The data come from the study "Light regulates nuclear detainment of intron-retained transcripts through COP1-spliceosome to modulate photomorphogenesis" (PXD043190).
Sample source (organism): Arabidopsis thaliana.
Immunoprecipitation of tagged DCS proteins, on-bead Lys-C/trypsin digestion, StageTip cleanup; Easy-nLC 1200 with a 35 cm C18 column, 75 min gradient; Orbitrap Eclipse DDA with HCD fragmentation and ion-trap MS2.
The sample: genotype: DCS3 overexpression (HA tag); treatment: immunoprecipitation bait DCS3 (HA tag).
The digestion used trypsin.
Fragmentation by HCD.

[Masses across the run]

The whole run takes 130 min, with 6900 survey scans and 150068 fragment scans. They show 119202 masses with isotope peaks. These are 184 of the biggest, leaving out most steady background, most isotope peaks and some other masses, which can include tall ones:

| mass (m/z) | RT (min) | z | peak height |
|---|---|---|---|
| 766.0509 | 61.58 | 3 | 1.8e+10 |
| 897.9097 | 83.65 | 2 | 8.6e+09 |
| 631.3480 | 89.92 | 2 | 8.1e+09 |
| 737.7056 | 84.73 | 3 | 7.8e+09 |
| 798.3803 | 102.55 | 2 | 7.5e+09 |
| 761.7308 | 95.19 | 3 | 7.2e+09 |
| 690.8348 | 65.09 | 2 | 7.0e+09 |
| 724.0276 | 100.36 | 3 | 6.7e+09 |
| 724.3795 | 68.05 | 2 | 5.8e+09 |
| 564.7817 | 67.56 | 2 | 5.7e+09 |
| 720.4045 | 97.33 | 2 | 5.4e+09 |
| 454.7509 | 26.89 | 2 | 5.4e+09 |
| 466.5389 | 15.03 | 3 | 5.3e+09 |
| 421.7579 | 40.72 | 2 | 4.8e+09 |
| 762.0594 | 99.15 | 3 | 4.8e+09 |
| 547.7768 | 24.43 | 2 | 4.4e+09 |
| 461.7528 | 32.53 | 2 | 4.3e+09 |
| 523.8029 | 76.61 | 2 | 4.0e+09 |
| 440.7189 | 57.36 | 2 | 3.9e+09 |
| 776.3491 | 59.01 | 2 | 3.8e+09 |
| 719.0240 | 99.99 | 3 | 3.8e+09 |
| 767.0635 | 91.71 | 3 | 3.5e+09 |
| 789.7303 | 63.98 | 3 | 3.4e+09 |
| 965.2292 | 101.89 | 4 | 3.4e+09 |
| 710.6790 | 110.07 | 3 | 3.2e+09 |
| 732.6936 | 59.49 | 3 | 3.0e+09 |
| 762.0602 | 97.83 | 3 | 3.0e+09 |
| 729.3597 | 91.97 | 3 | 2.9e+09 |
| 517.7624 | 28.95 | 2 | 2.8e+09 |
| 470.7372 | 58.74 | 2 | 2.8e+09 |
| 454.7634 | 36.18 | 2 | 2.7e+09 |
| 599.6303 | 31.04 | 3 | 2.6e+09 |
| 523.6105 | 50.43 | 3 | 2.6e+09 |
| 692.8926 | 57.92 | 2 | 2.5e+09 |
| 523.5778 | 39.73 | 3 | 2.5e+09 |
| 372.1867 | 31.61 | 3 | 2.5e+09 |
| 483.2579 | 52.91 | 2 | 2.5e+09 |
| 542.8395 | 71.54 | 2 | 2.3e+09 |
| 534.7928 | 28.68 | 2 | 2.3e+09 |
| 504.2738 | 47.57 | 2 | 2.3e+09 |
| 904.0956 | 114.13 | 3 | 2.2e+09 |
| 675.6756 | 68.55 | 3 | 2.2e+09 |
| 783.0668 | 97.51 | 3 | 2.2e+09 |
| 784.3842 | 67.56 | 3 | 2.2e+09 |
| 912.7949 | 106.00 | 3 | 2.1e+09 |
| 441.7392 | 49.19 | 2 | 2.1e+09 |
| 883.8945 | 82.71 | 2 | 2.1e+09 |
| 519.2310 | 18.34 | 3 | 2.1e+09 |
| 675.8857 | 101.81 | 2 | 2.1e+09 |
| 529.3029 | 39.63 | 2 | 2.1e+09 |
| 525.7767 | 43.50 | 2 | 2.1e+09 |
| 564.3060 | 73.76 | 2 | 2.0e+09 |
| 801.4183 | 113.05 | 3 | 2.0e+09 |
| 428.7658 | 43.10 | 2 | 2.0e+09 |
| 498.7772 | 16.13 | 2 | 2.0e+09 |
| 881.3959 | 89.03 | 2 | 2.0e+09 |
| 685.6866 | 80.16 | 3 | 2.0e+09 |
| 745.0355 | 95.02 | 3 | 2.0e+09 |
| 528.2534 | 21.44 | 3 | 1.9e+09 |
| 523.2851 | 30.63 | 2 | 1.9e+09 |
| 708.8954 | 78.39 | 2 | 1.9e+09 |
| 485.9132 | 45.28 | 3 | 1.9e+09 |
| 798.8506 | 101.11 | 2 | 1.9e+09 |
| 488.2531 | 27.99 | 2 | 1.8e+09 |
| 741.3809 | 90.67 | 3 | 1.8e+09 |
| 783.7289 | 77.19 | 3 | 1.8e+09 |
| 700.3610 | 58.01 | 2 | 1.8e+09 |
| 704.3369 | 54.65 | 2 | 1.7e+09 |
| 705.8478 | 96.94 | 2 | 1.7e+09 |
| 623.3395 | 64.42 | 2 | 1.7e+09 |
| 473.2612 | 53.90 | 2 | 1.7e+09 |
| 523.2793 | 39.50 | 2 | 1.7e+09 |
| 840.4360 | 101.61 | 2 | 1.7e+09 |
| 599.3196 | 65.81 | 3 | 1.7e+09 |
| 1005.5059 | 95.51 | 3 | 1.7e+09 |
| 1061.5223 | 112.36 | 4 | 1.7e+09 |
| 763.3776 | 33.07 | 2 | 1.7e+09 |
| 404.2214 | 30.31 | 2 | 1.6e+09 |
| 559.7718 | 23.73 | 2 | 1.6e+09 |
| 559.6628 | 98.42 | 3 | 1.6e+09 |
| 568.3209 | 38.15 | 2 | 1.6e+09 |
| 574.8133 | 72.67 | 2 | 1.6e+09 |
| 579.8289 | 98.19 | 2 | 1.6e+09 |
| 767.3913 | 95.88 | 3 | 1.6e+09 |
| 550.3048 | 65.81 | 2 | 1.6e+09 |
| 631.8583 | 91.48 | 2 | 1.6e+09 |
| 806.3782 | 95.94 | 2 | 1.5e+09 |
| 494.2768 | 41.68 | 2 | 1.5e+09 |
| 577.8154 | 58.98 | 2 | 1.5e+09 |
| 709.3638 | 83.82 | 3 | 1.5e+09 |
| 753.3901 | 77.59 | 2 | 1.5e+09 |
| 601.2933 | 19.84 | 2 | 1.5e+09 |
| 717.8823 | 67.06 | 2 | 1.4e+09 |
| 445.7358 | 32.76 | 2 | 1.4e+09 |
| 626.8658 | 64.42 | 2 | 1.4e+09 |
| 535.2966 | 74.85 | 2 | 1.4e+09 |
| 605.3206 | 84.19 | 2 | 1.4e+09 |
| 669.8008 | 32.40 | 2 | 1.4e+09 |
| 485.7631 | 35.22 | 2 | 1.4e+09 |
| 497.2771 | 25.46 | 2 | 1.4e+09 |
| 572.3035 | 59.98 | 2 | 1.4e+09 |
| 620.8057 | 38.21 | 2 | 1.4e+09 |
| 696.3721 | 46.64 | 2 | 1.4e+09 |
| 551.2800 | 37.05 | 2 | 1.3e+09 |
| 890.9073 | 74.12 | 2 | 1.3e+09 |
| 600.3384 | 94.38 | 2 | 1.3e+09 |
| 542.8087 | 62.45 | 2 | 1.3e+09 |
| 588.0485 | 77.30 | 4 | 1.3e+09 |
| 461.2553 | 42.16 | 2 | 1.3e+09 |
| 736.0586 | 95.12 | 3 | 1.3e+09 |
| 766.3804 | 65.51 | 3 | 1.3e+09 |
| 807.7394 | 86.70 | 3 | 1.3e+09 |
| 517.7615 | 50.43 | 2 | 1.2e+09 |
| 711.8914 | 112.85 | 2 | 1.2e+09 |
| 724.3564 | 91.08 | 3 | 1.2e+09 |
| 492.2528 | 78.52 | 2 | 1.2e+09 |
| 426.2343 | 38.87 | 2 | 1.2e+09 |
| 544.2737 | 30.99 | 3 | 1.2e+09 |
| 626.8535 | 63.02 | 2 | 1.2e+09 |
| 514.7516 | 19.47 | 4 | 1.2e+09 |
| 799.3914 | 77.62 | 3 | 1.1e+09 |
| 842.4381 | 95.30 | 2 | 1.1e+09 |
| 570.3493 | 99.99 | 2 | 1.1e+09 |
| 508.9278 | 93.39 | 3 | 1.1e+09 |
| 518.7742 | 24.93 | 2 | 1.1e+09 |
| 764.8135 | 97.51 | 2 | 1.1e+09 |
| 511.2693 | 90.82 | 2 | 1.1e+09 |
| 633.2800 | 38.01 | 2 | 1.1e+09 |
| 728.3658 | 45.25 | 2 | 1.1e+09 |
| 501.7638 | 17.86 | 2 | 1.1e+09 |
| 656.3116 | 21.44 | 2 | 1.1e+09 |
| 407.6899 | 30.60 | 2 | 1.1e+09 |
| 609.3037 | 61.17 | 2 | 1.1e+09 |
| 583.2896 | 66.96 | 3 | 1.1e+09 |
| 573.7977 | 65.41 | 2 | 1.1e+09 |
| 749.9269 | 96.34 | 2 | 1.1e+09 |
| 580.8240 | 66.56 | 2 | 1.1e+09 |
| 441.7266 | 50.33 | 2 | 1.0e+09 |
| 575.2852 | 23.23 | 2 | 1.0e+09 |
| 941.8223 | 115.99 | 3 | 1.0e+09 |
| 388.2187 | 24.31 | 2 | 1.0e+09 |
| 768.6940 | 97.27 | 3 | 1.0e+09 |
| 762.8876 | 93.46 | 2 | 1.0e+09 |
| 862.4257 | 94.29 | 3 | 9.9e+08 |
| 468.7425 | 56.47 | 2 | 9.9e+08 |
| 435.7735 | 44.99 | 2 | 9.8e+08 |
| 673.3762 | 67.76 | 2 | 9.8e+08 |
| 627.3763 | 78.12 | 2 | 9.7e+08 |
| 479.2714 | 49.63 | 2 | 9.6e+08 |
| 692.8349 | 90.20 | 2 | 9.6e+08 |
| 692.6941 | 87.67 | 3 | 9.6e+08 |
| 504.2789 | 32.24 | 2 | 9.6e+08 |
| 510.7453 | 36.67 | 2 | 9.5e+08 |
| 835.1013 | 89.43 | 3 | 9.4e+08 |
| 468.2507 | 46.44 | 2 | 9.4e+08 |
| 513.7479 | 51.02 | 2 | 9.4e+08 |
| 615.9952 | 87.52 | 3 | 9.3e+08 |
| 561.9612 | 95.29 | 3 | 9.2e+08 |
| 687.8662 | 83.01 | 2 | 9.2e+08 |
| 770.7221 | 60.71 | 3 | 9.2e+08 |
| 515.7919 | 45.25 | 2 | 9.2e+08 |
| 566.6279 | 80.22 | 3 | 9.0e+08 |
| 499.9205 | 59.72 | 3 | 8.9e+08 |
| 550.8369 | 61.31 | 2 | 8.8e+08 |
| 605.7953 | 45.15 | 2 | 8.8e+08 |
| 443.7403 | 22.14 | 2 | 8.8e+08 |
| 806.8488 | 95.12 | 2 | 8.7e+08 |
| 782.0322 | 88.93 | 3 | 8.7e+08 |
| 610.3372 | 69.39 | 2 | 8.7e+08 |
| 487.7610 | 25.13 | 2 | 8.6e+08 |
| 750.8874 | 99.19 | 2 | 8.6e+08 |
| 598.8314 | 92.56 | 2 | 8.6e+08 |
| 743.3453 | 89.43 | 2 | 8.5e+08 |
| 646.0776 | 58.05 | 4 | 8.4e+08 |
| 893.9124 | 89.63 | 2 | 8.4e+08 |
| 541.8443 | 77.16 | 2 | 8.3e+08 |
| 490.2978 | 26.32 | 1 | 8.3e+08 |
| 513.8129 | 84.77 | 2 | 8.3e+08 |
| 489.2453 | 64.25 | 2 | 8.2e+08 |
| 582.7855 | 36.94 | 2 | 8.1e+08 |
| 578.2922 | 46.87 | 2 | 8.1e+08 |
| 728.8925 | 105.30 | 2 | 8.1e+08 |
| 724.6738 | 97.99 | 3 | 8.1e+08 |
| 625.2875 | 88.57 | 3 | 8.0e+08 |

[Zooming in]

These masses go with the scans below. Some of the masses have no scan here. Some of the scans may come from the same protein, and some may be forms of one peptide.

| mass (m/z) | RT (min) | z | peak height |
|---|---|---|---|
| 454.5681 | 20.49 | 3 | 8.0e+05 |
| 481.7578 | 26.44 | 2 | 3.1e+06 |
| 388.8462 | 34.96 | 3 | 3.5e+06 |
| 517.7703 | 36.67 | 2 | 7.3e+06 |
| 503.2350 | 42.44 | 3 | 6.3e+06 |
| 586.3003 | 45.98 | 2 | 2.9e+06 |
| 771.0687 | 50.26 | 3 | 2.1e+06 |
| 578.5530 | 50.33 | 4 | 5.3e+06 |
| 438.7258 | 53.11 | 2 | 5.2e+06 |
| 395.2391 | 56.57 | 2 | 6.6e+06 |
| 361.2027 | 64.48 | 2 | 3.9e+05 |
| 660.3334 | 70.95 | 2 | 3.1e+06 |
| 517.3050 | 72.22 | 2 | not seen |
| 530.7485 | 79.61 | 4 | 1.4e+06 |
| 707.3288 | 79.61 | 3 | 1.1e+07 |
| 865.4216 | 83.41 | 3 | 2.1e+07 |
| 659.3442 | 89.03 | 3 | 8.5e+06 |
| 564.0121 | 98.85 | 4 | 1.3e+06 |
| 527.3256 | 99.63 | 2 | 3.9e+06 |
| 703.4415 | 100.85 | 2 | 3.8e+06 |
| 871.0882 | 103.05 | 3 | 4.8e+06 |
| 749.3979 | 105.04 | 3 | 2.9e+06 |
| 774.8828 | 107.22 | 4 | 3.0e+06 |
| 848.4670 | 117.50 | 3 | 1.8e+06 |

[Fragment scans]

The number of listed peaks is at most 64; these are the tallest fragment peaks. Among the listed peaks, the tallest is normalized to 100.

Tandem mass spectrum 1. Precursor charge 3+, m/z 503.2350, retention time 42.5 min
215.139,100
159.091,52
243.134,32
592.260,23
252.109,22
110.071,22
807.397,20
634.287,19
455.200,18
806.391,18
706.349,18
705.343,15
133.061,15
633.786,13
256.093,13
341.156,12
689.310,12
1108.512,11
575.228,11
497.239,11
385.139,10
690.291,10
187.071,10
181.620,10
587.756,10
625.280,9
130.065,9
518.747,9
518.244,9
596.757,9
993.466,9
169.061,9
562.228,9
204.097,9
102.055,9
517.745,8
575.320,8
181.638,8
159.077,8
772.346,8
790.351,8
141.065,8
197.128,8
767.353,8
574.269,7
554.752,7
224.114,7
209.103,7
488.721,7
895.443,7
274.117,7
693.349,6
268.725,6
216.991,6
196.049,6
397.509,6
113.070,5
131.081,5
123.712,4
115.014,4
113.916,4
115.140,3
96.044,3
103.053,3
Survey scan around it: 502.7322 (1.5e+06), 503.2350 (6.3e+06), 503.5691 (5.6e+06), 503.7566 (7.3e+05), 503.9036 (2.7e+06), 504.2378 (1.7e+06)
Peak annotations: no ion series assigned
First choice: none found

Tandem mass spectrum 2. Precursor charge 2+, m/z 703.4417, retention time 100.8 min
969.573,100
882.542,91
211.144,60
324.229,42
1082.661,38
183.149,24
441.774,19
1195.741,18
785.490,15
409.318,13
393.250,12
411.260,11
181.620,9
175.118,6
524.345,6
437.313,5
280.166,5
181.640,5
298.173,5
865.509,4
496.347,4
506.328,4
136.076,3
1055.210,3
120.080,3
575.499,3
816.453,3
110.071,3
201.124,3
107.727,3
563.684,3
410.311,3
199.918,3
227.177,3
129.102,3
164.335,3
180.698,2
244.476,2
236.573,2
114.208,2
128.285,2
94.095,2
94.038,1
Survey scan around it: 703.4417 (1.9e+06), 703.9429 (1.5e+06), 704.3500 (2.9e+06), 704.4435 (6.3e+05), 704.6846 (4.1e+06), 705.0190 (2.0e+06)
Peak annotations: 175.118 -> y1 +R, 785.490 -> y7, 393.250 -> y7++, 882.542 -> y8 +P, 441.774 -> y8++, 969.573 -> y9 +S, 1082.661 -> y10 +I, 1195.741 -> y11 +L, 211.144 -> b2 +LP, 324.229 -> b3 +L, 437.313 -> b4 +I, 524.345 -> b5 +S, 865.509 -> y8-NH3, 183.149 -> a2, 409.318 -> a4, 496.347 -> a5, 201.124 -> int. IS, 227.177 -> int. LI, 411.260 -> int. PLIS
First choice: LPLISPPTVTVLR (99%)
Protein: RNA helicase (AXX17_At4g38160, A0A178US90)

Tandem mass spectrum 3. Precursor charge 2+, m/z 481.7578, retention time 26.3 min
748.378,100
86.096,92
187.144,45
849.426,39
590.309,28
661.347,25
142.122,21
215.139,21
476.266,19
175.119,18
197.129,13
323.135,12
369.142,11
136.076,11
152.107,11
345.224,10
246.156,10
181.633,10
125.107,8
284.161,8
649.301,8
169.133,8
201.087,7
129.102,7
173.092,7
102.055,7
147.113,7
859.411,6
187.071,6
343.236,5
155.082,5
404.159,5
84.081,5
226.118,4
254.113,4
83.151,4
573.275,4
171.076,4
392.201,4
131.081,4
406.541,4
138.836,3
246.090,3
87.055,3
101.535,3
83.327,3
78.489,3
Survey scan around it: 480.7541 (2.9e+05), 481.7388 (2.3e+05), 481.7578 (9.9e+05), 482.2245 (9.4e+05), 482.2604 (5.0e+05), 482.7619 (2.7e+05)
Peak annotations: 175.119 -> y1 +R, 246.156 -> y2 +A, 345.224 -> y3 +V, 476.266 -> y4 +M, 590.309 -> y5 +N, 661.347 -> y6 +A, 748.378 -> y7 +S, 849.426 -> y8 +T, 215.139 -> b2 +LT, 197.129 -> b2-H2O, 284.161 -> b3-H2O, 187.144 -> a2, 246.090 -> int. NM, 404.159 -> int. SANM, 86.096 -> imm(L/I), 87.055 -> imm(N)
First choice: LTSANMVAR (99%)
Protein: RNA helicase (AXX17_At4g38160, A0A178US90)

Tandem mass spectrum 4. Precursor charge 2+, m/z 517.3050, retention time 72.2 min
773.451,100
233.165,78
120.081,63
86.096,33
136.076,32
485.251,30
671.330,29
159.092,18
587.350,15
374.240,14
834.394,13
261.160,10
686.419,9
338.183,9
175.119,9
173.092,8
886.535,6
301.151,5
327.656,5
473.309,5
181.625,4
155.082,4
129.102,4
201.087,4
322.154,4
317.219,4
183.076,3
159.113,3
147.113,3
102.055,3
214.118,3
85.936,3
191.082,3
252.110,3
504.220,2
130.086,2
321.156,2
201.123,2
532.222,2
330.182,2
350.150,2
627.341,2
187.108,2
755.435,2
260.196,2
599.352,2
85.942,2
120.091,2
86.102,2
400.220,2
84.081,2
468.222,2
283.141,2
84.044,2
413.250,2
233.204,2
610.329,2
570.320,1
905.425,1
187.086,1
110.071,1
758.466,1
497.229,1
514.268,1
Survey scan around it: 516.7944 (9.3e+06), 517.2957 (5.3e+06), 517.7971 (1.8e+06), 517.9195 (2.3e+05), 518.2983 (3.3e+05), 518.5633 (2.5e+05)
Peak annotations: 147.113 -> y1 +K, 260.196 -> y2 +L, 317.219 -> y3 +G, 374.240 -> y4 +G, 473.309 -> y5 +V, 587.350 -> y6 +N, 686.419 -> y7 +V, 773.451 -> y8 +S, 886.535 -> y9 +I, 261.160 -> b2 +FI, 129.102 -> y1-H2O, 130.086 -> y1-NH3, 570.320 -> y6-NH3, 755.435 -> y8-H2O, 330.182 -> b3-H2O, 233.165 -> a2, 159.113 -> int. SV-CO, 187.108 -> int. SV, 201.123 -> int. IS, 214.118 -> int. VN, 283.141 -> int. SVN-H2O, 301.151 -> int. SVN, 400.220 -> int. SVNV, 84.081 -> imm(K-NH3), 86.096 -> imm(L/I), 120.081 -> imm(F)
First choice: FISVNVGGLK (99%)
Protein: RNA helicase (AXX17_At4g38160, A0A178US90)
Likely interfering peptide: EAYWFYR, 2+, precursor 517.74. Ions: 175.119 -> y1, 201.087 -> b2, 338.183 -> y2, 485.251 -> y3, 671.330 -> y4, 834.394 -> y5, 905.425 -> y6

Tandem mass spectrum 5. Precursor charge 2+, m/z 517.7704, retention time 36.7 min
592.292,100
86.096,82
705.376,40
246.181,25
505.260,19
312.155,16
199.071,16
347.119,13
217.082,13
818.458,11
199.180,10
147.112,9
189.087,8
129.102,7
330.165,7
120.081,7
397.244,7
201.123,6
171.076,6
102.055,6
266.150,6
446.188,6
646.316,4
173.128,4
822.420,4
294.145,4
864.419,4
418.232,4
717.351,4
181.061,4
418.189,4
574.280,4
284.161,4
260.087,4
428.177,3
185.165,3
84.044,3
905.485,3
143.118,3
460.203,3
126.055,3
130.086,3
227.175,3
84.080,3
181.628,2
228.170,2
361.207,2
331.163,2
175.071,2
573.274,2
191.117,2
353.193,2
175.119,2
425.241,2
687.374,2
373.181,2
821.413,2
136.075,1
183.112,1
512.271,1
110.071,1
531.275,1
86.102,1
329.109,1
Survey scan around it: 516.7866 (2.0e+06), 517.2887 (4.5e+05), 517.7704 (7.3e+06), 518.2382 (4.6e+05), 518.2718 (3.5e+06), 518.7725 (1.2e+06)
Peak annotations: 147.112 -> y1 +K, 246.181 -> y2 +V, 361.207 -> y3 +D, 418.232 -> y4 +G, 505.260 -> y5 +S, 592.292 -> y6 +S, 705.376 -> y7 +I, 353.193 -> y7++, 818.458 -> y8 +L, 905.485 -> y9 +S, 217.082 -> b2 +ES, 330.165 -> b3 +L, 129.102 -> y1-H2O, 130.086 -> y1-NH3, 228.170 -> y2-H2O, 574.280 -> y6-H2O, 199.071 -> b2-H2O, 312.155 -> b3-H2O, 425.241 -> b4-H2O, 512.271 -> b5-H2O, 102.055 -> a1, 189.087 -> a2, 173.128 -> int. SL-CO, 175.071 -> int. SS, 183.112 -> int. SL-H2O, 199.180 -> int. LI-CO, 201.123 -> int. SL, 227.175 -> int. LI, 260.087 -> int. SGD, 347.119 -> int. SSGD, 84.044 -> imm(E-H2O), 84.080 -> imm(K-NH3), 86.096 -> imm(L/I)
First choice: ESLISSGDVK (99%)
Protein: Brefeldin A-inhibited guanine nucleotide-exchange protein 5 (BIG5, F4IXW2)

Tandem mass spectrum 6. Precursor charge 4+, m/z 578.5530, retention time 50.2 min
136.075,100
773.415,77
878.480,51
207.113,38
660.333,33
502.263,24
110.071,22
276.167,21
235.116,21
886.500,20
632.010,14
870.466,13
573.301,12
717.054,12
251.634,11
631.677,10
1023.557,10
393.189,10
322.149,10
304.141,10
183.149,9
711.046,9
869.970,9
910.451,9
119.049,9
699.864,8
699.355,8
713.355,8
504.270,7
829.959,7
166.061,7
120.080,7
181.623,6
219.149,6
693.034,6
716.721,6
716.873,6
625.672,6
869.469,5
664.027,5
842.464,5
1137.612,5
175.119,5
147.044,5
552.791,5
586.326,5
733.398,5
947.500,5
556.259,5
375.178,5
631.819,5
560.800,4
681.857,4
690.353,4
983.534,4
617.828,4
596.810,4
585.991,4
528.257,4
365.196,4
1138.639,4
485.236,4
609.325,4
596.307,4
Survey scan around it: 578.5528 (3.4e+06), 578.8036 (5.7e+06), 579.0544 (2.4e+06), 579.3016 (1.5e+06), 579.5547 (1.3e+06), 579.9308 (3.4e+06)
Peak annotations: 175.119 -> y1 +R, 276.167 -> y2 +T, 502.263 -> y4 +PE, 251.634 -> y4++, 573.301 -> y5 +A, 660.333 -> y6 +S, 773.415 -> y7 +L, 886.500 -> y8 +I, 1023.557 -> y9 +H, 1137.612 -> y10 +N, 716.873 -> y13++ +ASH, 829.959 -> y15++ +IL, 878.480 -> y16++ +P, 585.991 -> y16+++, 631.677 -> y17+++ +H, 664.027 -> y18+++ +P, 693.034 -> y19+++ +S, 716.721 -> y20+++ +A, 556.259 -> b5, 713.355 -> b13++, 869.970 -> b16++ +ILS, 485.236 -> y4-NH3, 869.469 -> y8-NH3, 560.800 -> y10-NH3++, 207.113 -> a2, 528.257 -> a5, 304.141 -> int. SPH-H2O, 322.149 -> int. SPH, 365.196 -> int. NHI, 393.189 -> int. ASPH, 110.071 -> imm(H), 136.075 -> imm(Y), 586.326 -> y16+++ isotope, 632.010 -> y17+++ isotope, 717.054 -> y20+++ isotope, 870.466 -> b16++ isotope
First choice: YASPHPILASHNHILSAPETR (99%)
Protein: Probable mitochondrial-processing peptidase subunit beta, mitochondrial (MPPbeta, Q42290)

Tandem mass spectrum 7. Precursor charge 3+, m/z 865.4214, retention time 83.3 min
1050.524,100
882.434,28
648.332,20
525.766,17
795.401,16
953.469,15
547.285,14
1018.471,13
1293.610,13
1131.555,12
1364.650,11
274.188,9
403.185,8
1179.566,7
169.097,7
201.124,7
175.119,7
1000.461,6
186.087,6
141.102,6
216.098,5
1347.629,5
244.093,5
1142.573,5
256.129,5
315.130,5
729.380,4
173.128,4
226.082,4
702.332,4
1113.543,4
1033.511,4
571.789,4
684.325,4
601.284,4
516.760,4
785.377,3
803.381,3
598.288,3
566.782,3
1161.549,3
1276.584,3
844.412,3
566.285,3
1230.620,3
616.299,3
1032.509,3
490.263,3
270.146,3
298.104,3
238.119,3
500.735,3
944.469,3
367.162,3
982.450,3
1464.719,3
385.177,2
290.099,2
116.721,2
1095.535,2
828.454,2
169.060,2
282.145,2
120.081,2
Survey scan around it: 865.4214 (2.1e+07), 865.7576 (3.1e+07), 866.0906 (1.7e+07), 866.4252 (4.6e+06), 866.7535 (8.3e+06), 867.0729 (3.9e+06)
Peak annotations: 175.119 -> y1 +R, 274.188 -> y2 +V, 490.263 -> y4 +SE, 547.285 -> y5 +G, 648.332 -> y6 +T, 795.401 -> y7 +F, 882.434 -> y8 +S, 953.469 -> y9 +A, 1050.524 -> y10 +P, 525.766 -> y10++, 1179.566 -> y11 +E, 1293.610 -> y12 +N, 1364.650 -> y13 +A, 201.124 -> b2 +LS, 403.185 -> b4 +SD, 601.284 -> b6 +PT, 702.332 -> b7 +T, 803.381 -> b8 +T, 1018.471 -> b10 +SQ, 1131.555 -> b11 +L, 1230.620 -> b12 +V, 1032.509 -> y10-H2O, 516.760 -> y10-H2O++, 1161.549 -> y11-H2O, 1276.584 -> y12-NH3, 1347.629 -> y13-NH3, 844.412 -> y16-NH3++, 270.146 -> b3-H2O, 385.177 -> b4-H2O, 684.325 -> b7-H2O, 785.377 -> b8-H2O, 1000.461 -> b10-H2O, 1113.543 -> b11-H2O, 173.128 -> a2, 141.102 -> int. PA-CO, 169.097 -> int. PA, 186.087 -> int. AN, 216.098 -> int. SQ, 226.082 -> int. NE-H2O, 238.119 -> int. PAS-H2O, 244.093 -> int. NE, 256.129 -> int. PAS, 290.099 -> int. SSD, 315.130 -> int. ANE, 616.299 -> int. PTTTSQ, 120.081 -> imm(F), 1033.511 -> y10-H2O isotope
First choice: LSSDPTTTSQLVANEPASFTGSEVR (99%)
Protein: Probable mitochondrial-processing peptidase subunit beta, mitochondrial (MPPbeta, Q42290)

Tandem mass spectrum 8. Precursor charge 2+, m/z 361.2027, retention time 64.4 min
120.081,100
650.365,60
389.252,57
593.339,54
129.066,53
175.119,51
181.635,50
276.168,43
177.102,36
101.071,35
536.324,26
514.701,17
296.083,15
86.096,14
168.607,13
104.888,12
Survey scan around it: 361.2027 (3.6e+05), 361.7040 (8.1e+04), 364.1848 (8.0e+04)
Peak annotations: 175.119 -> y1 +R, 276.168 -> y2 +T, 389.252 -> y3 +L, 536.324 -> y4 +F, 593.339 -> y5 +G, 650.365 -> y6 +G, 129.066 -> b2 +AG, 101.071 -> a2, 86.096 -> imm(L/I), 120.081 -> imm(F)
First choice: AGGFLTR (99%)
Protein: Brefeldin A-inhibited guanine nucleotide-exchange protein 5 (BIG5, F4IXW2)

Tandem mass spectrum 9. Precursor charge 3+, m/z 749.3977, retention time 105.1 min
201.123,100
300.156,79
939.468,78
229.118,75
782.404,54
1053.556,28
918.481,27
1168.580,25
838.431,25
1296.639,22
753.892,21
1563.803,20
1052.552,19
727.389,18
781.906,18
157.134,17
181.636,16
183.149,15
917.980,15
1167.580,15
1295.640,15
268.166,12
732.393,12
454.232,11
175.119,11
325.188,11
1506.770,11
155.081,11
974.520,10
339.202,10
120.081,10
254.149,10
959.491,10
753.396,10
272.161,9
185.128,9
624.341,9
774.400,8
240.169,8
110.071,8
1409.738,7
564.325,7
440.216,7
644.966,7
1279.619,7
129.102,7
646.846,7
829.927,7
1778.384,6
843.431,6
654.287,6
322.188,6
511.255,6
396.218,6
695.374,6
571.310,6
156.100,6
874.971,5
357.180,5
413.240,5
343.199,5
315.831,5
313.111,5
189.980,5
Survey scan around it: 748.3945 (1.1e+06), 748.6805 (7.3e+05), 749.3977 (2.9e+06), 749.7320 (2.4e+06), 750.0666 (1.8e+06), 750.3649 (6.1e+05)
Peak annotations: 175.119 -> y1 +R, 322.188 -> y2 +F, 564.325 -> y4 +NK, 727.389 -> y5 +Y, 939.468 -> y7 +PD, 1052.552 -> y8 +L, 1167.580 -> y9 +D, 1295.640 -> y10 +Q, 753.396 -> y12++ +PI, 781.906 -> y13++ +G, 229.118 -> b2 +DI, 300.156 -> b3 +A, 413.240 -> b4 +I, 571.310 -> b6 +SA, 829.927 -> y14-NH3++, 201.123 -> a2, 272.161 -> a3, 155.081 -> int. GP, 157.134 -> int. IA-CO, 185.128 -> int. IA, 268.166 -> int. IGP, 339.202 -> int. PIQ, 343.199 -> int. AISA, 454.232 -> int. PIQD, 120.081 -> imm(F), 1296.639 -> y10 isotope
First choice: DIAISAIGPIQDLPDYNKFR (99%)
Protein: Probable mitochondrial-processing peptidase subunit beta, mitochondrial (MPPbeta, Q42290)

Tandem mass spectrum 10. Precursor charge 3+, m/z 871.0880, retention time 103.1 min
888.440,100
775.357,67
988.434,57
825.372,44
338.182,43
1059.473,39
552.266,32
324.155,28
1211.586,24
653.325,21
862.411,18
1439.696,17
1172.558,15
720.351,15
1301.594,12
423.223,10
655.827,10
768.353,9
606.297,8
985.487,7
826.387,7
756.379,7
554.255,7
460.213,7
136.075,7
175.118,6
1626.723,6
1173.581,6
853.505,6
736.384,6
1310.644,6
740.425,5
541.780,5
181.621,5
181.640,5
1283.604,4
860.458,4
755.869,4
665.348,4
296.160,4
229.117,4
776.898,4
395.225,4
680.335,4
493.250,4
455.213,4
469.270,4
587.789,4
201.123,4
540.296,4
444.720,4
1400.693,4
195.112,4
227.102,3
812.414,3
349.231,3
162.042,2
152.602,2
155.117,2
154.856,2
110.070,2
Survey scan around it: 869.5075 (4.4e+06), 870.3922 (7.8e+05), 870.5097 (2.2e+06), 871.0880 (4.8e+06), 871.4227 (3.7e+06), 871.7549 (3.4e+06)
Peak annotations: 175.118 -> y1 +R, 338.182 -> y2 +Y, 554.255 -> y4 +TD, 653.325 -> y5 +V, 768.353 -> y6 +D, 825.372 -> y7 +G, 988.434 -> y8 +Y, 1059.473 -> y9 +A, 1172.558 -> y10 +L, 1301.594 -> y11 +E, 862.411 -> y15++, 460.213 -> b4, 775.357 -> b7 +LSD, 888.440 -> b8 +L, 444.720 -> b8++, 985.487 -> b9 +P, 493.250 -> b9++, 541.780 -> b10++ +P, 1211.586 -> b11 +E, 606.297 -> b11++, 1310.644 -> b12 +V, 655.827 -> b12++, 1439.696 -> b13 +E, 720.351 -> b13++, 776.898 -> b14++ +L, 812.414 -> b15++ +A, 195.112 -> int. PP, 201.123 -> int. LS, 227.102 -> int. PE, 229.117 -> int. DL, 324.155 -> int. PPE, 423.223 -> int. DLPP, 455.213 -> int. PEVE, 552.266 -> int. PPEVE, 665.348 -> int. PPEVEL, 136.075 -> imm(Y)
First choice: RTSDLSDLPPEVELAYGDVTDYR (99%)
Protein: RNA helicase (AXX17_At4g38160, A0A178US90)

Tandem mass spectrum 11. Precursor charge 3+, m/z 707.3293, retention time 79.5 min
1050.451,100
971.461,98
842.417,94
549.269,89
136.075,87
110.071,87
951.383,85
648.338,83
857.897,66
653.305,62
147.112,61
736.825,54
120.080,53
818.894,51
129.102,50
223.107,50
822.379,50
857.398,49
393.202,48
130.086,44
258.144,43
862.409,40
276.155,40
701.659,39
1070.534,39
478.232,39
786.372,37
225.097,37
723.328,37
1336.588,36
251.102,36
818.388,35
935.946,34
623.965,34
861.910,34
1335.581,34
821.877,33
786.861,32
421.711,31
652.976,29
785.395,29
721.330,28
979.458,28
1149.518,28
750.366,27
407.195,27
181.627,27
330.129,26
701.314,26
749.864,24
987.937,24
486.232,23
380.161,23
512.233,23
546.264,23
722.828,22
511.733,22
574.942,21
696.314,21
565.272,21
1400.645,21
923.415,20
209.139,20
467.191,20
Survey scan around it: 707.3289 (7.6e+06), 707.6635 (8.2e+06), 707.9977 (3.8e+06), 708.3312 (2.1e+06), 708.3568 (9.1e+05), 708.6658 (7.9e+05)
Peak annotations: 147.112 -> y1 +K, 276.155 -> y2 +E, 407.195 -> y3 +M, 478.232 -> y4 +A, 549.269 -> y5 +A, 648.338 -> y6 +V, 785.395 -> y7 +H, 393.202 -> y7++, 842.417 -> y8 +G, 421.711 -> y8++, 971.461 -> y9 +E, 486.232 -> y9++, 1070.534 -> y10 +V, 749.864 -> y14++, 818.388 -> y15++ +H, 861.910 -> y16++ +S, 574.942 -> y16+++, 623.965 -> y17+++ +F, 652.976 -> y18+++ +S, 251.102 -> b2 +YS, 721.330 -> b6, 951.383 -> b8 +DD, 1050.451 -> b9 +V, 1149.518 -> b10 +V, 1335.581 -> b12 +EG, 736.825 -> b13++ +H, 821.877 -> b15++ +VA, 857.398 -> b16++ +A, 129.102 -> y1-H2O, 130.086 -> y1-NH3, 258.144 -> y2-H2O, 380.161 -> b3-H2O, 467.191 -> b4-H2O, 223.107 -> a2, 701.659 -> precursor-NH3+++, 225.097 -> int. SH, 330.129 -> int. VDD, 110.071 -> imm(H), 120.080 -> imm(F), 136.075 -> imm(Y), 653.305 -> y18+++ isotope, 750.366 -> y14++ isotope, 818.894 -> y15++ isotope, 822.379 -> b15++ isotope, 857.897 -> b16++ isotope, 862.409 -> y16++ isotope, 1336.588 -> b12 isotope
First choice: YSFSHVDDVVEGHVAAMEK (99%)
Protein: RNA helicase (AXX17_At4g38160, A0A178US90)

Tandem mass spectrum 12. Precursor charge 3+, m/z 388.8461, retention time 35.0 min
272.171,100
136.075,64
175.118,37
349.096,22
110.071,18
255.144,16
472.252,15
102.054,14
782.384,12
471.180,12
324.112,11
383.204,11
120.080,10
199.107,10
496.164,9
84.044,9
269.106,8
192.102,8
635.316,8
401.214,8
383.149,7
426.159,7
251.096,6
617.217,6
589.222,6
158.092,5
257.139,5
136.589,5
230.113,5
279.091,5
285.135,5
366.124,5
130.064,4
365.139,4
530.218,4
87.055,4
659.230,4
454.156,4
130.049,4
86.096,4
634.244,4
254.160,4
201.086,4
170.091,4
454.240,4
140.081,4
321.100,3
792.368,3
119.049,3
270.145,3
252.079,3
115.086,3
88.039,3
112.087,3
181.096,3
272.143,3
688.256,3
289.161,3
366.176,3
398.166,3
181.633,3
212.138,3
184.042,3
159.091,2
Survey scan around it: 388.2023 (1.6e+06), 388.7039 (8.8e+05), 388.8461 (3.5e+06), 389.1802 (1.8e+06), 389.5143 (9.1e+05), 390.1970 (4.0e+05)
Peak annotations: 175.118 -> y1 +R, 272.171 -> y2 +P, 136.589 -> y2++, 401.214 -> y3 +E, 472.252 -> y4 +A, 635.316 -> y5 +Y, 782.384 -> y6 +F, 383.149 -> b3 +NMH, 530.218 -> b4 +F, 158.092 -> y1-NH3, 254.160 -> y2-H2O, 255.144 -> y2-NH3, 383.204 -> y3-H2O, 192.102 -> y3-H2O++, 454.240 -> y4-H2O, 365.139 -> b3-H2O, 366.124 -> b3-NH3, 87.055 -> a1, 201.086 -> int. AE, 257.139 -> int. HF-CO, 269.106 -> int. MH, 285.135 -> int. HF, 84.044 -> imm(E-H2O), 102.054 -> imm(E), 110.071 -> imm(H), 112.087 -> imm(R-NH3), 120.080 -> imm(F), 136.075 -> imm(Y)
First choice: NMHFYAEPR (99%)
Protein: Chloroplast stem-loop binding protein of 41 kDa a, chloroplastic (CSP41A, Q9LYA9)

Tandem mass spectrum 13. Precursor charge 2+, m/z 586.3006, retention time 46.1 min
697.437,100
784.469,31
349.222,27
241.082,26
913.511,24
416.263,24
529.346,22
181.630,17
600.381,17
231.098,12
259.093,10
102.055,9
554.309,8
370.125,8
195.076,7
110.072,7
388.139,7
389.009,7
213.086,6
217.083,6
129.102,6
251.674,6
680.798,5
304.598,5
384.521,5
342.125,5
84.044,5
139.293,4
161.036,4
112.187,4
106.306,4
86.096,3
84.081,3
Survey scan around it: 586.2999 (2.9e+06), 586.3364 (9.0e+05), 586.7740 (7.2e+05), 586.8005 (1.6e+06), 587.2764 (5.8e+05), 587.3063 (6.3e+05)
Peak annotations: 416.263 -> y4, 529.346 -> y5 +L, 600.381 -> y6 +A, 697.437 -> y7 +P, 349.222 -> y7++, 784.469 -> y8 +S, 913.511 -> y9 +E, 259.093 -> b2 +EE, 388.139 -> b3 +E, 241.082 -> b2-H2O, 370.125 -> b3-H2O, 102.055 -> a1, 231.098 -> a2, 217.083 -> int. ES, 84.044 -> imm(E-H2O), 86.096 -> imm(L/I)
First choice: EEESPALGAIR (99%)
Protein: Brefeldin A-inhibited guanine nucleotide-exchange protein 5 (BIG5, F4IXW2)

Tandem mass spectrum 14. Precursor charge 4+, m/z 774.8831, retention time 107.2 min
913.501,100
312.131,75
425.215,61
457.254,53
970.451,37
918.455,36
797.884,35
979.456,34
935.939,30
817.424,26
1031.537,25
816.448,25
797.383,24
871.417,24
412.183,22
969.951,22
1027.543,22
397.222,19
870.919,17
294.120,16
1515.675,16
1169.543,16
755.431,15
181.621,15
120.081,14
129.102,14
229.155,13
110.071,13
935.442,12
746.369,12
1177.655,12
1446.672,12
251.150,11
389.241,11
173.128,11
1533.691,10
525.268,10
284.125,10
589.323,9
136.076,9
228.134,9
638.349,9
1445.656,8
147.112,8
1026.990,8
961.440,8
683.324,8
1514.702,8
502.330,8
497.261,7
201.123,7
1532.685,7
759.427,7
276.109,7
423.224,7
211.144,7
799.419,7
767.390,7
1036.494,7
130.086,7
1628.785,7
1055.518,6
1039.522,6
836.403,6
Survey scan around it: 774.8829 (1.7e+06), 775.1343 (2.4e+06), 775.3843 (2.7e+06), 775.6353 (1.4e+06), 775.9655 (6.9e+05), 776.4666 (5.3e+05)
Peak annotations: 147.112 -> y1 +K, 389.241 -> y3 +LE, 502.330 -> y4 +I, 759.427 -> y6 +EQ, 816.448 -> y7 +G, 913.501 -> y8 +P, 457.254 -> y8++, 1027.543 -> y9 +N, 312.131 -> b3 +SSH, 425.215 -> b4 +L, 683.324 -> b12++, 797.383 -> b14++ +LD, 870.919 -> b15++ +F, 935.442 -> b16++ +E, 129.102 -> y1-H2O, 130.086 -> y1-NH3, 799.419 -> y7-NH3, 294.120 -> b3-H2O, 969.951 -> b17-H2O++, 397.222 -> a4, 173.128 -> int. SL-CO, 201.123 -> int. SL, 211.144 -> int. LP, 228.134 -> int. LN, 251.150 -> int. HL, 284.125 -> int. PGE, 412.183 -> int. PGEQ, 525.268 -> int. PGEQI, 638.349 -> int. PGEQIL, 110.071 -> imm(H), 120.081 -> imm(F), 797.884 -> b14++ isotope, 871.417 -> b15++ isotope, 970.451 -> b17-H2O++ isotope
First choice: SSHLPLTEFDHTLDFESLNPGEQILEK (99%)
Protein: Hexokinase-1 (HXK1, Q42525)

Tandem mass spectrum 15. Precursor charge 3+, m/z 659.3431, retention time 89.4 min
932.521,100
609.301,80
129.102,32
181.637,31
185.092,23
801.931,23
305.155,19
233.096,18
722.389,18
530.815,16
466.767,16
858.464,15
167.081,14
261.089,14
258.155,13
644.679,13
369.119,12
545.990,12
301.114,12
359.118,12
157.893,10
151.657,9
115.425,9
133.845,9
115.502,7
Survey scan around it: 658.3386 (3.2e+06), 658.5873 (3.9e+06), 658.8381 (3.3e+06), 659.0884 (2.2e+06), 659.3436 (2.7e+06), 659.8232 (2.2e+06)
Peak annotations: 609.301 -> y5, 305.155 -> y5++, 722.389 -> y6 +L, 932.521 -> y8 +PL, 466.767 -> y8++, 530.815 -> y9++ +K, 801.931 -> y14++, 858.464 -> y15++ +L, 261.089 -> b2 +EM, 233.096 -> a2, 301.114 -> int. AND, 359.118 -> int. NDE
First choice: EMLANDELKPLLPYSSR (90%)
Protein: O-fucosyltransferase 29 (OFUT29, Q8LPF8)

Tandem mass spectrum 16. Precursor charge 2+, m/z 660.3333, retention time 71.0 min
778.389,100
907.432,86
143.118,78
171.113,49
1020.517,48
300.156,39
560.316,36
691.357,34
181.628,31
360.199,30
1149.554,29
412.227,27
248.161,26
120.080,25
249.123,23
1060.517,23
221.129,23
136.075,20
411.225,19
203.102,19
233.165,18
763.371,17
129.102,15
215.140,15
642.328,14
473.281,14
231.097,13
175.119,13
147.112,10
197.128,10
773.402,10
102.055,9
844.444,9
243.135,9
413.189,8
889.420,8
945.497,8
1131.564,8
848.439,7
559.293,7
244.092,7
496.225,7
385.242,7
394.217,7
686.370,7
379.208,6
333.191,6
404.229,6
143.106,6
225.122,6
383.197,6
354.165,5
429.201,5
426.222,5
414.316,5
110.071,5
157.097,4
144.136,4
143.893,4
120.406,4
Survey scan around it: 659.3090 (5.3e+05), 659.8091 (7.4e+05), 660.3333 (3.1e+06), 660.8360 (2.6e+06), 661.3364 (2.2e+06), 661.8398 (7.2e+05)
Peak annotations: 175.119 -> y1 +R, 360.199 -> y3 +GQ, 473.281 -> y4 +I, 560.316 -> y5 +S, 691.357 -> y6 +M, 778.389 -> y7 +S, 907.432 -> y8 +E, 1020.517 -> y9 +L, 1149.554 -> y10 +E, 171.113 -> b2 +GI, 300.156 -> b3 +E, 889.420 -> y8-H2O, 143.118 -> a2, 215.140 -> int. IE-CO, 225.122 -> int. IE-H2O, 243.135 -> int. IE, 102.055 -> imm(E)
First choice: GIELESMSIGQR (99%)
Protein: Brefeldin A-inhibited guanine nucleotide-exchange protein 5 (BIG5, F4IXW2)
Likely interfering peptide: FIDTASIFGHGR, 2+, precursor 660.84. Ions: 426.222 -> y4, 686.370 -> y6, 773.402 -> y7, 844.444 -> y8, 945.497 -> y9, 1060.517 -> y10

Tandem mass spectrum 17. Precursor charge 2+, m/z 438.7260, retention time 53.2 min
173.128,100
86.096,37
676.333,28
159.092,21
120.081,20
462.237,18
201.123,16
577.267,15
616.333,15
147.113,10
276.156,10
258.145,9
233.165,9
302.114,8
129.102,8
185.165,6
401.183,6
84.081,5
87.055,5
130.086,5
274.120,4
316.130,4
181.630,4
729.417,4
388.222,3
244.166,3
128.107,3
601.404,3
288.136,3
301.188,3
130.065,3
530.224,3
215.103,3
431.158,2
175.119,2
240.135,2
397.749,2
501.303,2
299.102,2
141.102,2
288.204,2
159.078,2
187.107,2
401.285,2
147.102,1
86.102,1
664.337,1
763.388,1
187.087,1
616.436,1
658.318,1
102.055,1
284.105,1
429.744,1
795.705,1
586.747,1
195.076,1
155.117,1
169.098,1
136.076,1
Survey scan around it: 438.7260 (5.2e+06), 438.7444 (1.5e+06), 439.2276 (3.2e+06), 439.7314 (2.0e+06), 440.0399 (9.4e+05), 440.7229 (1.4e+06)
Peak annotations: 147.113 -> y1 +K, 276.156 -> y2 +E, 462.237 -> y3 +W, 577.267 -> y4 +D, 676.333 -> y5 +V, 201.123 -> b2 +SL, 129.102 -> y1-H2O, 130.086 -> y1-NH3, 258.145 -> y2-H2O, 658.318 -> y5-H2O, 173.128 -> a2, 187.107 -> int. VD-CO, 215.103 -> int. VD, 274.120 -> int. DW-CO, 288.136 -> int. WE-CO, 302.114 -> int. DW, 316.130 -> int. WE, 401.183 -> int. VDW, 431.158 -> int. DWE, 530.224 -> int. VDWE, 84.081 -> imm(K-NH3), 86.096 -> imm(L/I), 102.055 -> imm(E), 159.092 -> imm(W)
First choice: SLVDWEK (95%)
Protein: Brefeldin A-inhibited guanine nucleotide-exchange protein 5 (BIG5, F4IXW2)

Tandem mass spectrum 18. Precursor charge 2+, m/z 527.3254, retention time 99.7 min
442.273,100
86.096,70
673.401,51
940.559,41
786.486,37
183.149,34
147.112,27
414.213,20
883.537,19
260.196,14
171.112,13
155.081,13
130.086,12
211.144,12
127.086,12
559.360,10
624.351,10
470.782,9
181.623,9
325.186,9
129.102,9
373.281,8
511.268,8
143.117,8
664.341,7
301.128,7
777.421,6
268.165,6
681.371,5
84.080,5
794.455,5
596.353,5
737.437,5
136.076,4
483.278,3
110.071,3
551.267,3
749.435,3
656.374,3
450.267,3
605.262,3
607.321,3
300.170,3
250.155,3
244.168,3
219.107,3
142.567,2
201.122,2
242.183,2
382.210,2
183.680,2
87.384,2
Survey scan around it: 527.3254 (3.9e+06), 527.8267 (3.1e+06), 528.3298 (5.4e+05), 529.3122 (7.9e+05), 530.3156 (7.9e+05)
Peak annotations: 147.112 -> y1 +K, 260.196 -> y2 +I, 373.281 -> y3 +L, 559.360 -> y4 +W, 673.401 -> y5 +N, 786.486 -> y6 +I, 883.537 -> y7 +P, 442.273 -> y7++, 940.559 -> y8 +G, 470.782 -> y8++, 171.112 -> b2 +LG, 268.165 -> b3 +P, 681.371 -> b6 +INW, 794.455 -> b7 +L, 129.102 -> y1-H2O, 130.086 -> y1-NH3, 656.374 -> y5-NH3, 250.155 -> b3-H2O, 664.341 -> b6-NH3, 777.421 -> b7-NH3, 143.117 -> a2, 127.086 -> int. GP-CO, 155.081 -> int. GP, 183.149 -> int. PI-CO, 211.144 -> int. PI, 300.170 -> int. WL, 301.128 -> int. NW, 325.186 -> int. PIN, 382.210 -> int. GPIN, 414.213 -> int. INW, 511.268 -> int. PINW, 624.351 -> int. PINWL, 737.437 -> int. PINWLI, 84.080 -> imm(K-NH3), 86.096 -> imm(L/I)
First choice: LGPINWLIK (99%)
Protein: Sulfoquinovosyl transferase SQD2 (SQD2, Q8S4F6)

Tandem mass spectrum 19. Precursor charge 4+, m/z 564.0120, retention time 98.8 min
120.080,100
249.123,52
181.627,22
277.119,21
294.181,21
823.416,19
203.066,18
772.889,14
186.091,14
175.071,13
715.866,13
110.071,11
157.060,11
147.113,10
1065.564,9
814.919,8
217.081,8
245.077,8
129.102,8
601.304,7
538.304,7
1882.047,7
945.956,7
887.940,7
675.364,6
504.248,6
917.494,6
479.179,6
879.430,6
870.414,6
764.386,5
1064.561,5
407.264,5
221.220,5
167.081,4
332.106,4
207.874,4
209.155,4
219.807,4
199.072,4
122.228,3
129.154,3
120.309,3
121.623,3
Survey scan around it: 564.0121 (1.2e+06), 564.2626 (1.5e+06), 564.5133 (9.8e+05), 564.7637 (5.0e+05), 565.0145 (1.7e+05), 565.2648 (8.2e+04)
Peak annotations: 147.113 -> y1 +K, 294.181 -> y2 +F, 407.264 -> y3 +I, 538.304 -> y4 +M, 675.364 -> y5 +H, 917.494 -> y7 +LE, 1064.561 -> y8 +F, 601.304 -> y9++ +H, 715.866 -> y12++ +GTA, 772.889 -> y13++ +N, 823.416 -> y14++ +T, 887.940 -> y15++ +E, 277.119 -> b2 +FE, 479.179 -> b4 +SD, 129.102 -> y1-H2O, 764.386 -> y13-NH3++, 879.430 -> y15-NH3++, 249.123 -> a2, 175.071 -> int. SD-CO, 199.072 -> int. ES-H2O, 203.066 -> int. SD, 217.081 -> int. ES, 245.077 -> int. DE, 110.071 -> imm(H), 120.080 -> imm(F)
First choice: FESDETNGTAHFLEHMIFK (99%)
Protein: Probable mitochondrial-processing peptidase subunit beta, mitochondrial (MPPbeta, Q42290)

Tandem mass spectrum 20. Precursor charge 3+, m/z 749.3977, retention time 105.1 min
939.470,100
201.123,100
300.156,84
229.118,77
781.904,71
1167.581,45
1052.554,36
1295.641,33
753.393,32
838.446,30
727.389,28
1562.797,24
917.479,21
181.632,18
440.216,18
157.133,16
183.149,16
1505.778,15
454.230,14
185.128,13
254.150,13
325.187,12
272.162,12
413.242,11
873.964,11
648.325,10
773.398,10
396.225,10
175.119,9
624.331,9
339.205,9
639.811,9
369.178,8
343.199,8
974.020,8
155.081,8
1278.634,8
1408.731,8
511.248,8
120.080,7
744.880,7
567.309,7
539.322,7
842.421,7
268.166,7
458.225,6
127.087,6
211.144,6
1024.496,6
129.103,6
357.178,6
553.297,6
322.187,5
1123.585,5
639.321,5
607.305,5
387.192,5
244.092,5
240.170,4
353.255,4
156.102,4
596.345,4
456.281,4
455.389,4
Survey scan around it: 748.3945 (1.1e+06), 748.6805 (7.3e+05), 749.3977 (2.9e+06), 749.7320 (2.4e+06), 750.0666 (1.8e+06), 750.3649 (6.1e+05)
The same precursor as scan 9 and at about the same time. Shared peaks include that scan's y2, y5, y7, y8, y9, y10, y12++ and y13++.
Peak annotations: 175.119 -> y1 +R, 322.187 -> y2 +F, 727.389 -> y5 +YNK, 842.421 -> y6 +D, 939.470 -> y7 +P, 1052.554 -> y8 +L, 1167.581 -> y9 +D, 1295.641 -> y10 +Q, 648.325 -> y10++, 1408.731 -> y11 +I, 1505.778 -> y12 +P, 753.393 -> y12++, 1562.797 -> y13 +G, 781.904 -> y13++, 838.446 -> y14++ +I, 873.964 -> y15++ +A, 917.479 -> y16++ +S, 974.020 -> y17++ +I, 229.118 -> b2 +DI, 300.156 -> b3 +A, 413.242 -> b4 +I, 639.321 -> y10-H2O++, 639.811 -> y10-NH3++, 744.880 -> y12-NH3++, 553.297 -> b6-H2O, 201.123 -> a2, 272.162 -> a3, 127.087 -> int. GP-CO, 155.081 -> int. GP, 157.133 -> int. IA-CO, 183.149 -> int. PI-CO, 185.128 -> int. IA, 211.144 -> int. PI, 244.092 -> int. QD, 268.166 -> int. IGP, 339.205 -> int. PIQ, 343.199 -> int. AISA, 357.178 -> int. IQD, 396.225 -> int. GPIQ, 454.230 -> int. PIQD, 120.080 -> imm(F)
First choice: DIAISAIGPIQDLPDYNKFR (99%)
Protein: Probable mitochondrial-processing peptidase subunit beta, mitochondrial (MPPbeta, Q42290)

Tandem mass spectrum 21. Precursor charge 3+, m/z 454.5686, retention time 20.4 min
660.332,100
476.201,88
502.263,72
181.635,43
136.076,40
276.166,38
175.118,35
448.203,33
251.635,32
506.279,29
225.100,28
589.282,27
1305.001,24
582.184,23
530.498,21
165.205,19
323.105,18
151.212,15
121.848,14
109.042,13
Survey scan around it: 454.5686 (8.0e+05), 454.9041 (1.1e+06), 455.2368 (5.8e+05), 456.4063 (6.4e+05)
Relative to scan 6, the neutral mass is about 949.50 Da lighter. Shared peaks include scan 6's y1, y2, y4, y4++ and y6.
Peak annotations: 175.118 -> y1 +R, 276.166 -> y2 +T, 502.263 -> y4 +PE, 251.635 -> y4++, 660.332 -> y6 +SA, 225.100 -> b2 +SH, 476.201 -> b4 +NH, 589.282 -> b5 +I, 448.203 -> a4
First choice: SHNHILSAPETR (99%)
Protein: Probable mitochondrial-processing peptidase subunit beta, mitochondrial (MPPbeta, Q42290)

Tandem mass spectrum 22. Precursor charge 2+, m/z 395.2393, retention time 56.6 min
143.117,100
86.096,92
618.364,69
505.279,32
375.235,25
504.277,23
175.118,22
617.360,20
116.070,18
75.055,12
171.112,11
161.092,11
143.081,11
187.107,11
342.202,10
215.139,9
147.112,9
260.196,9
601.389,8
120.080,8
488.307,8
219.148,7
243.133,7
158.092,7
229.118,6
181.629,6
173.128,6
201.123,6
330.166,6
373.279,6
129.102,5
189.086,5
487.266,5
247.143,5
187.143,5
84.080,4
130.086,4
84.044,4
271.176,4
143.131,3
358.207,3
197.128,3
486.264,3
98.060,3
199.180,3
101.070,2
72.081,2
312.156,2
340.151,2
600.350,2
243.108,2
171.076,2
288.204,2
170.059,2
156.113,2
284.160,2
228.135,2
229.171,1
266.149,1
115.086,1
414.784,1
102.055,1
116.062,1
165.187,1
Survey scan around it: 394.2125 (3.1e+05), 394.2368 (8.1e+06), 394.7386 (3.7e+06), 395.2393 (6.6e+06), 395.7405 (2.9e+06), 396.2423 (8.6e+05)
Peak annotations: no ion series assigned
First choice: no confident match

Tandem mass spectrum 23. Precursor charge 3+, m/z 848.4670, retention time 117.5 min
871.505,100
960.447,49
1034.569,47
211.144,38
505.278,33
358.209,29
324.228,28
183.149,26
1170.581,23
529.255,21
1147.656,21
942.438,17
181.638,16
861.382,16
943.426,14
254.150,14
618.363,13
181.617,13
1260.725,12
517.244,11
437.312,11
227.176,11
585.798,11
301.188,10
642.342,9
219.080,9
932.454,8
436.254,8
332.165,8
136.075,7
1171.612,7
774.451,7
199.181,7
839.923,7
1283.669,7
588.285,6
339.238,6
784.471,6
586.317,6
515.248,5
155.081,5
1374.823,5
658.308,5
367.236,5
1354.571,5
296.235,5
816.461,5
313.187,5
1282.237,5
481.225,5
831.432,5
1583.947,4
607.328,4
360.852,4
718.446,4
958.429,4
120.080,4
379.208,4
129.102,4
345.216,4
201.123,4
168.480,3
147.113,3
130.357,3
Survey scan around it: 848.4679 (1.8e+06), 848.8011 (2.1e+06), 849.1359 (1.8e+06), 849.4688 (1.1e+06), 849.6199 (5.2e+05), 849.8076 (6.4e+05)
Peak annotations: 147.113 -> y1 +K, 301.188 -> y3 +PG, 358.209 -> y4 +G, 505.278 -> y5 +F, 618.363 -> y6 +I, 774.451 -> y8 +GV, 871.505 -> y9 +P, 436.254 -> y9++, 1034.569 -> y10 +Y, 1147.656 -> y11 +L, 1583.947 -> y15, 219.080 -> b2 +M(+15.99)A, 332.165 -> b3 +L, 517.244 -> b5 +NA, 588.285 -> b6 +A, 861.382 -> b9 +SEG, 960.447 -> b10 +V, 1170.581 -> b12 +PI, 1283.669 -> b13 +I, 129.102 -> y1-H2O, 155.081 -> b2-CH4SO, 942.438 -> b10-H2O, 943.426 -> b10-NH3, 932.454 -> a10, 183.149 -> int. PI-CO, 199.181 -> int. II-CO, 211.144 -> int. PI, 227.176 -> int. II, 254.150 -> int. GVP, 324.228 -> int. PII, 367.236 -> int. GVPI, 437.312 -> int. PIIL, 120.080 -> imm(F), 136.075 -> imm(Y)
First choice: M(+15.99)ALNAASEGVPIILLYPGVIFGPGK (99%)
Protein: RNA helicase (AXX17_At4g38160, A0A178US90)

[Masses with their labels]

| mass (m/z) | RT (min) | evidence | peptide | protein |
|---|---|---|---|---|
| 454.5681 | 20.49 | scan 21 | SHNHILSAPETR | MPPbeta |
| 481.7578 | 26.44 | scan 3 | LTSANMVAR | RNA helicase (A0A178US90) |
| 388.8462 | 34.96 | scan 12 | NMHFYAEPR | CSP41A |
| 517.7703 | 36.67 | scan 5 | ESLISSGDVK | BIG5 |
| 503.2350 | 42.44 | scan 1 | unlabelled | - |
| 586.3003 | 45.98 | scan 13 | EEESPALGAIR | BIG5 |
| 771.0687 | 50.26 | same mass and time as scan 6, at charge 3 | YASPHPILASHNHILSAPETR | MPPbeta |
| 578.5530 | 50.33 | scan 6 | YASPHPILASHNHILSAPETR | MPPbeta |
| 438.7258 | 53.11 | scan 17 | SLVDWEK | BIG5 |
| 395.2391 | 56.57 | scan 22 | unlabelled | - |
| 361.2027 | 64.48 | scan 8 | AGGFLTR | BIG5 |
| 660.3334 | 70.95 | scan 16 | GIELESMSIGQR | BIG5 |
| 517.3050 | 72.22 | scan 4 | FISVNVGGLK | RNA helicase (A0A178US90) |
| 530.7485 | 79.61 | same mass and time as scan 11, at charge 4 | YSFSHVDDVVEGHVAAMEK | RNA helicase (A0A178US90) |
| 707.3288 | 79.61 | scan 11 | YSFSHVDDVVEGHVAAMEK | RNA helicase (A0A178US90) |
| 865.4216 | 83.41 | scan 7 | LSSDPTTTSQLVANEPASFTGSEVR | MPPbeta |
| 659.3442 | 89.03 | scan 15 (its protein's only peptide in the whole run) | EMLANDELKPLLPYSSR | OFUT29 (rests on one peptide) |
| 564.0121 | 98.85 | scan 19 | FESDETNGTAHFLEHMIFK | MPPbeta |
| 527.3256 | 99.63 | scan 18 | LGPINWLIK | SQD2 |
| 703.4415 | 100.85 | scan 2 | LPLISPPTVTVLR | RNA helicase (A0A178US90) |
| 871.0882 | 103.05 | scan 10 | RTSDLSDLPPEVELAYGDVTDYR | RNA helicase (A0A178US90) |
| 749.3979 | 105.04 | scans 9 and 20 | DIAISAIGPIQDLPDYNKFR | MPPbeta |
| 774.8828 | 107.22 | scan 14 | SSHLPLTEFDHTLDFESLNPGEQILEK | HXK1 |
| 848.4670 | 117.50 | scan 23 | M(+15.99)ALNAASEGVPIILLYPGVIFGPGK | RNA helicase (A0A178US90) |

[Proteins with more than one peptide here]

- Scans 2, 3, 4, 10, 11 and 23: 6 peptides of RNA helicase (AXX17_At4g38160, A0A178US90). These scans cover residues 596-618, 647-656, 713-746, 767-785 and 843-855 of its 895 residues.
- Scans 5, 8, 13, 16 and 17: 5 peptides of Brefeldin A-inhibited guanine nucleotide-exchange protein 5 (BIG5, F4IXW2). These scans cover residues 3-9, 325-336, 532-538, 1295-1304 and 1528-1538 of its 1739 residues.
- Scans 6, 7, 9, 19, 20 and 21: 5 peptides of Probable mitochondrial-processing peptidase subunit beta, mitochondrial (MPPbeta, Q42290). These scans cover residues 78-98, 131-149, 303-327 and 504-523 of its 531 residues.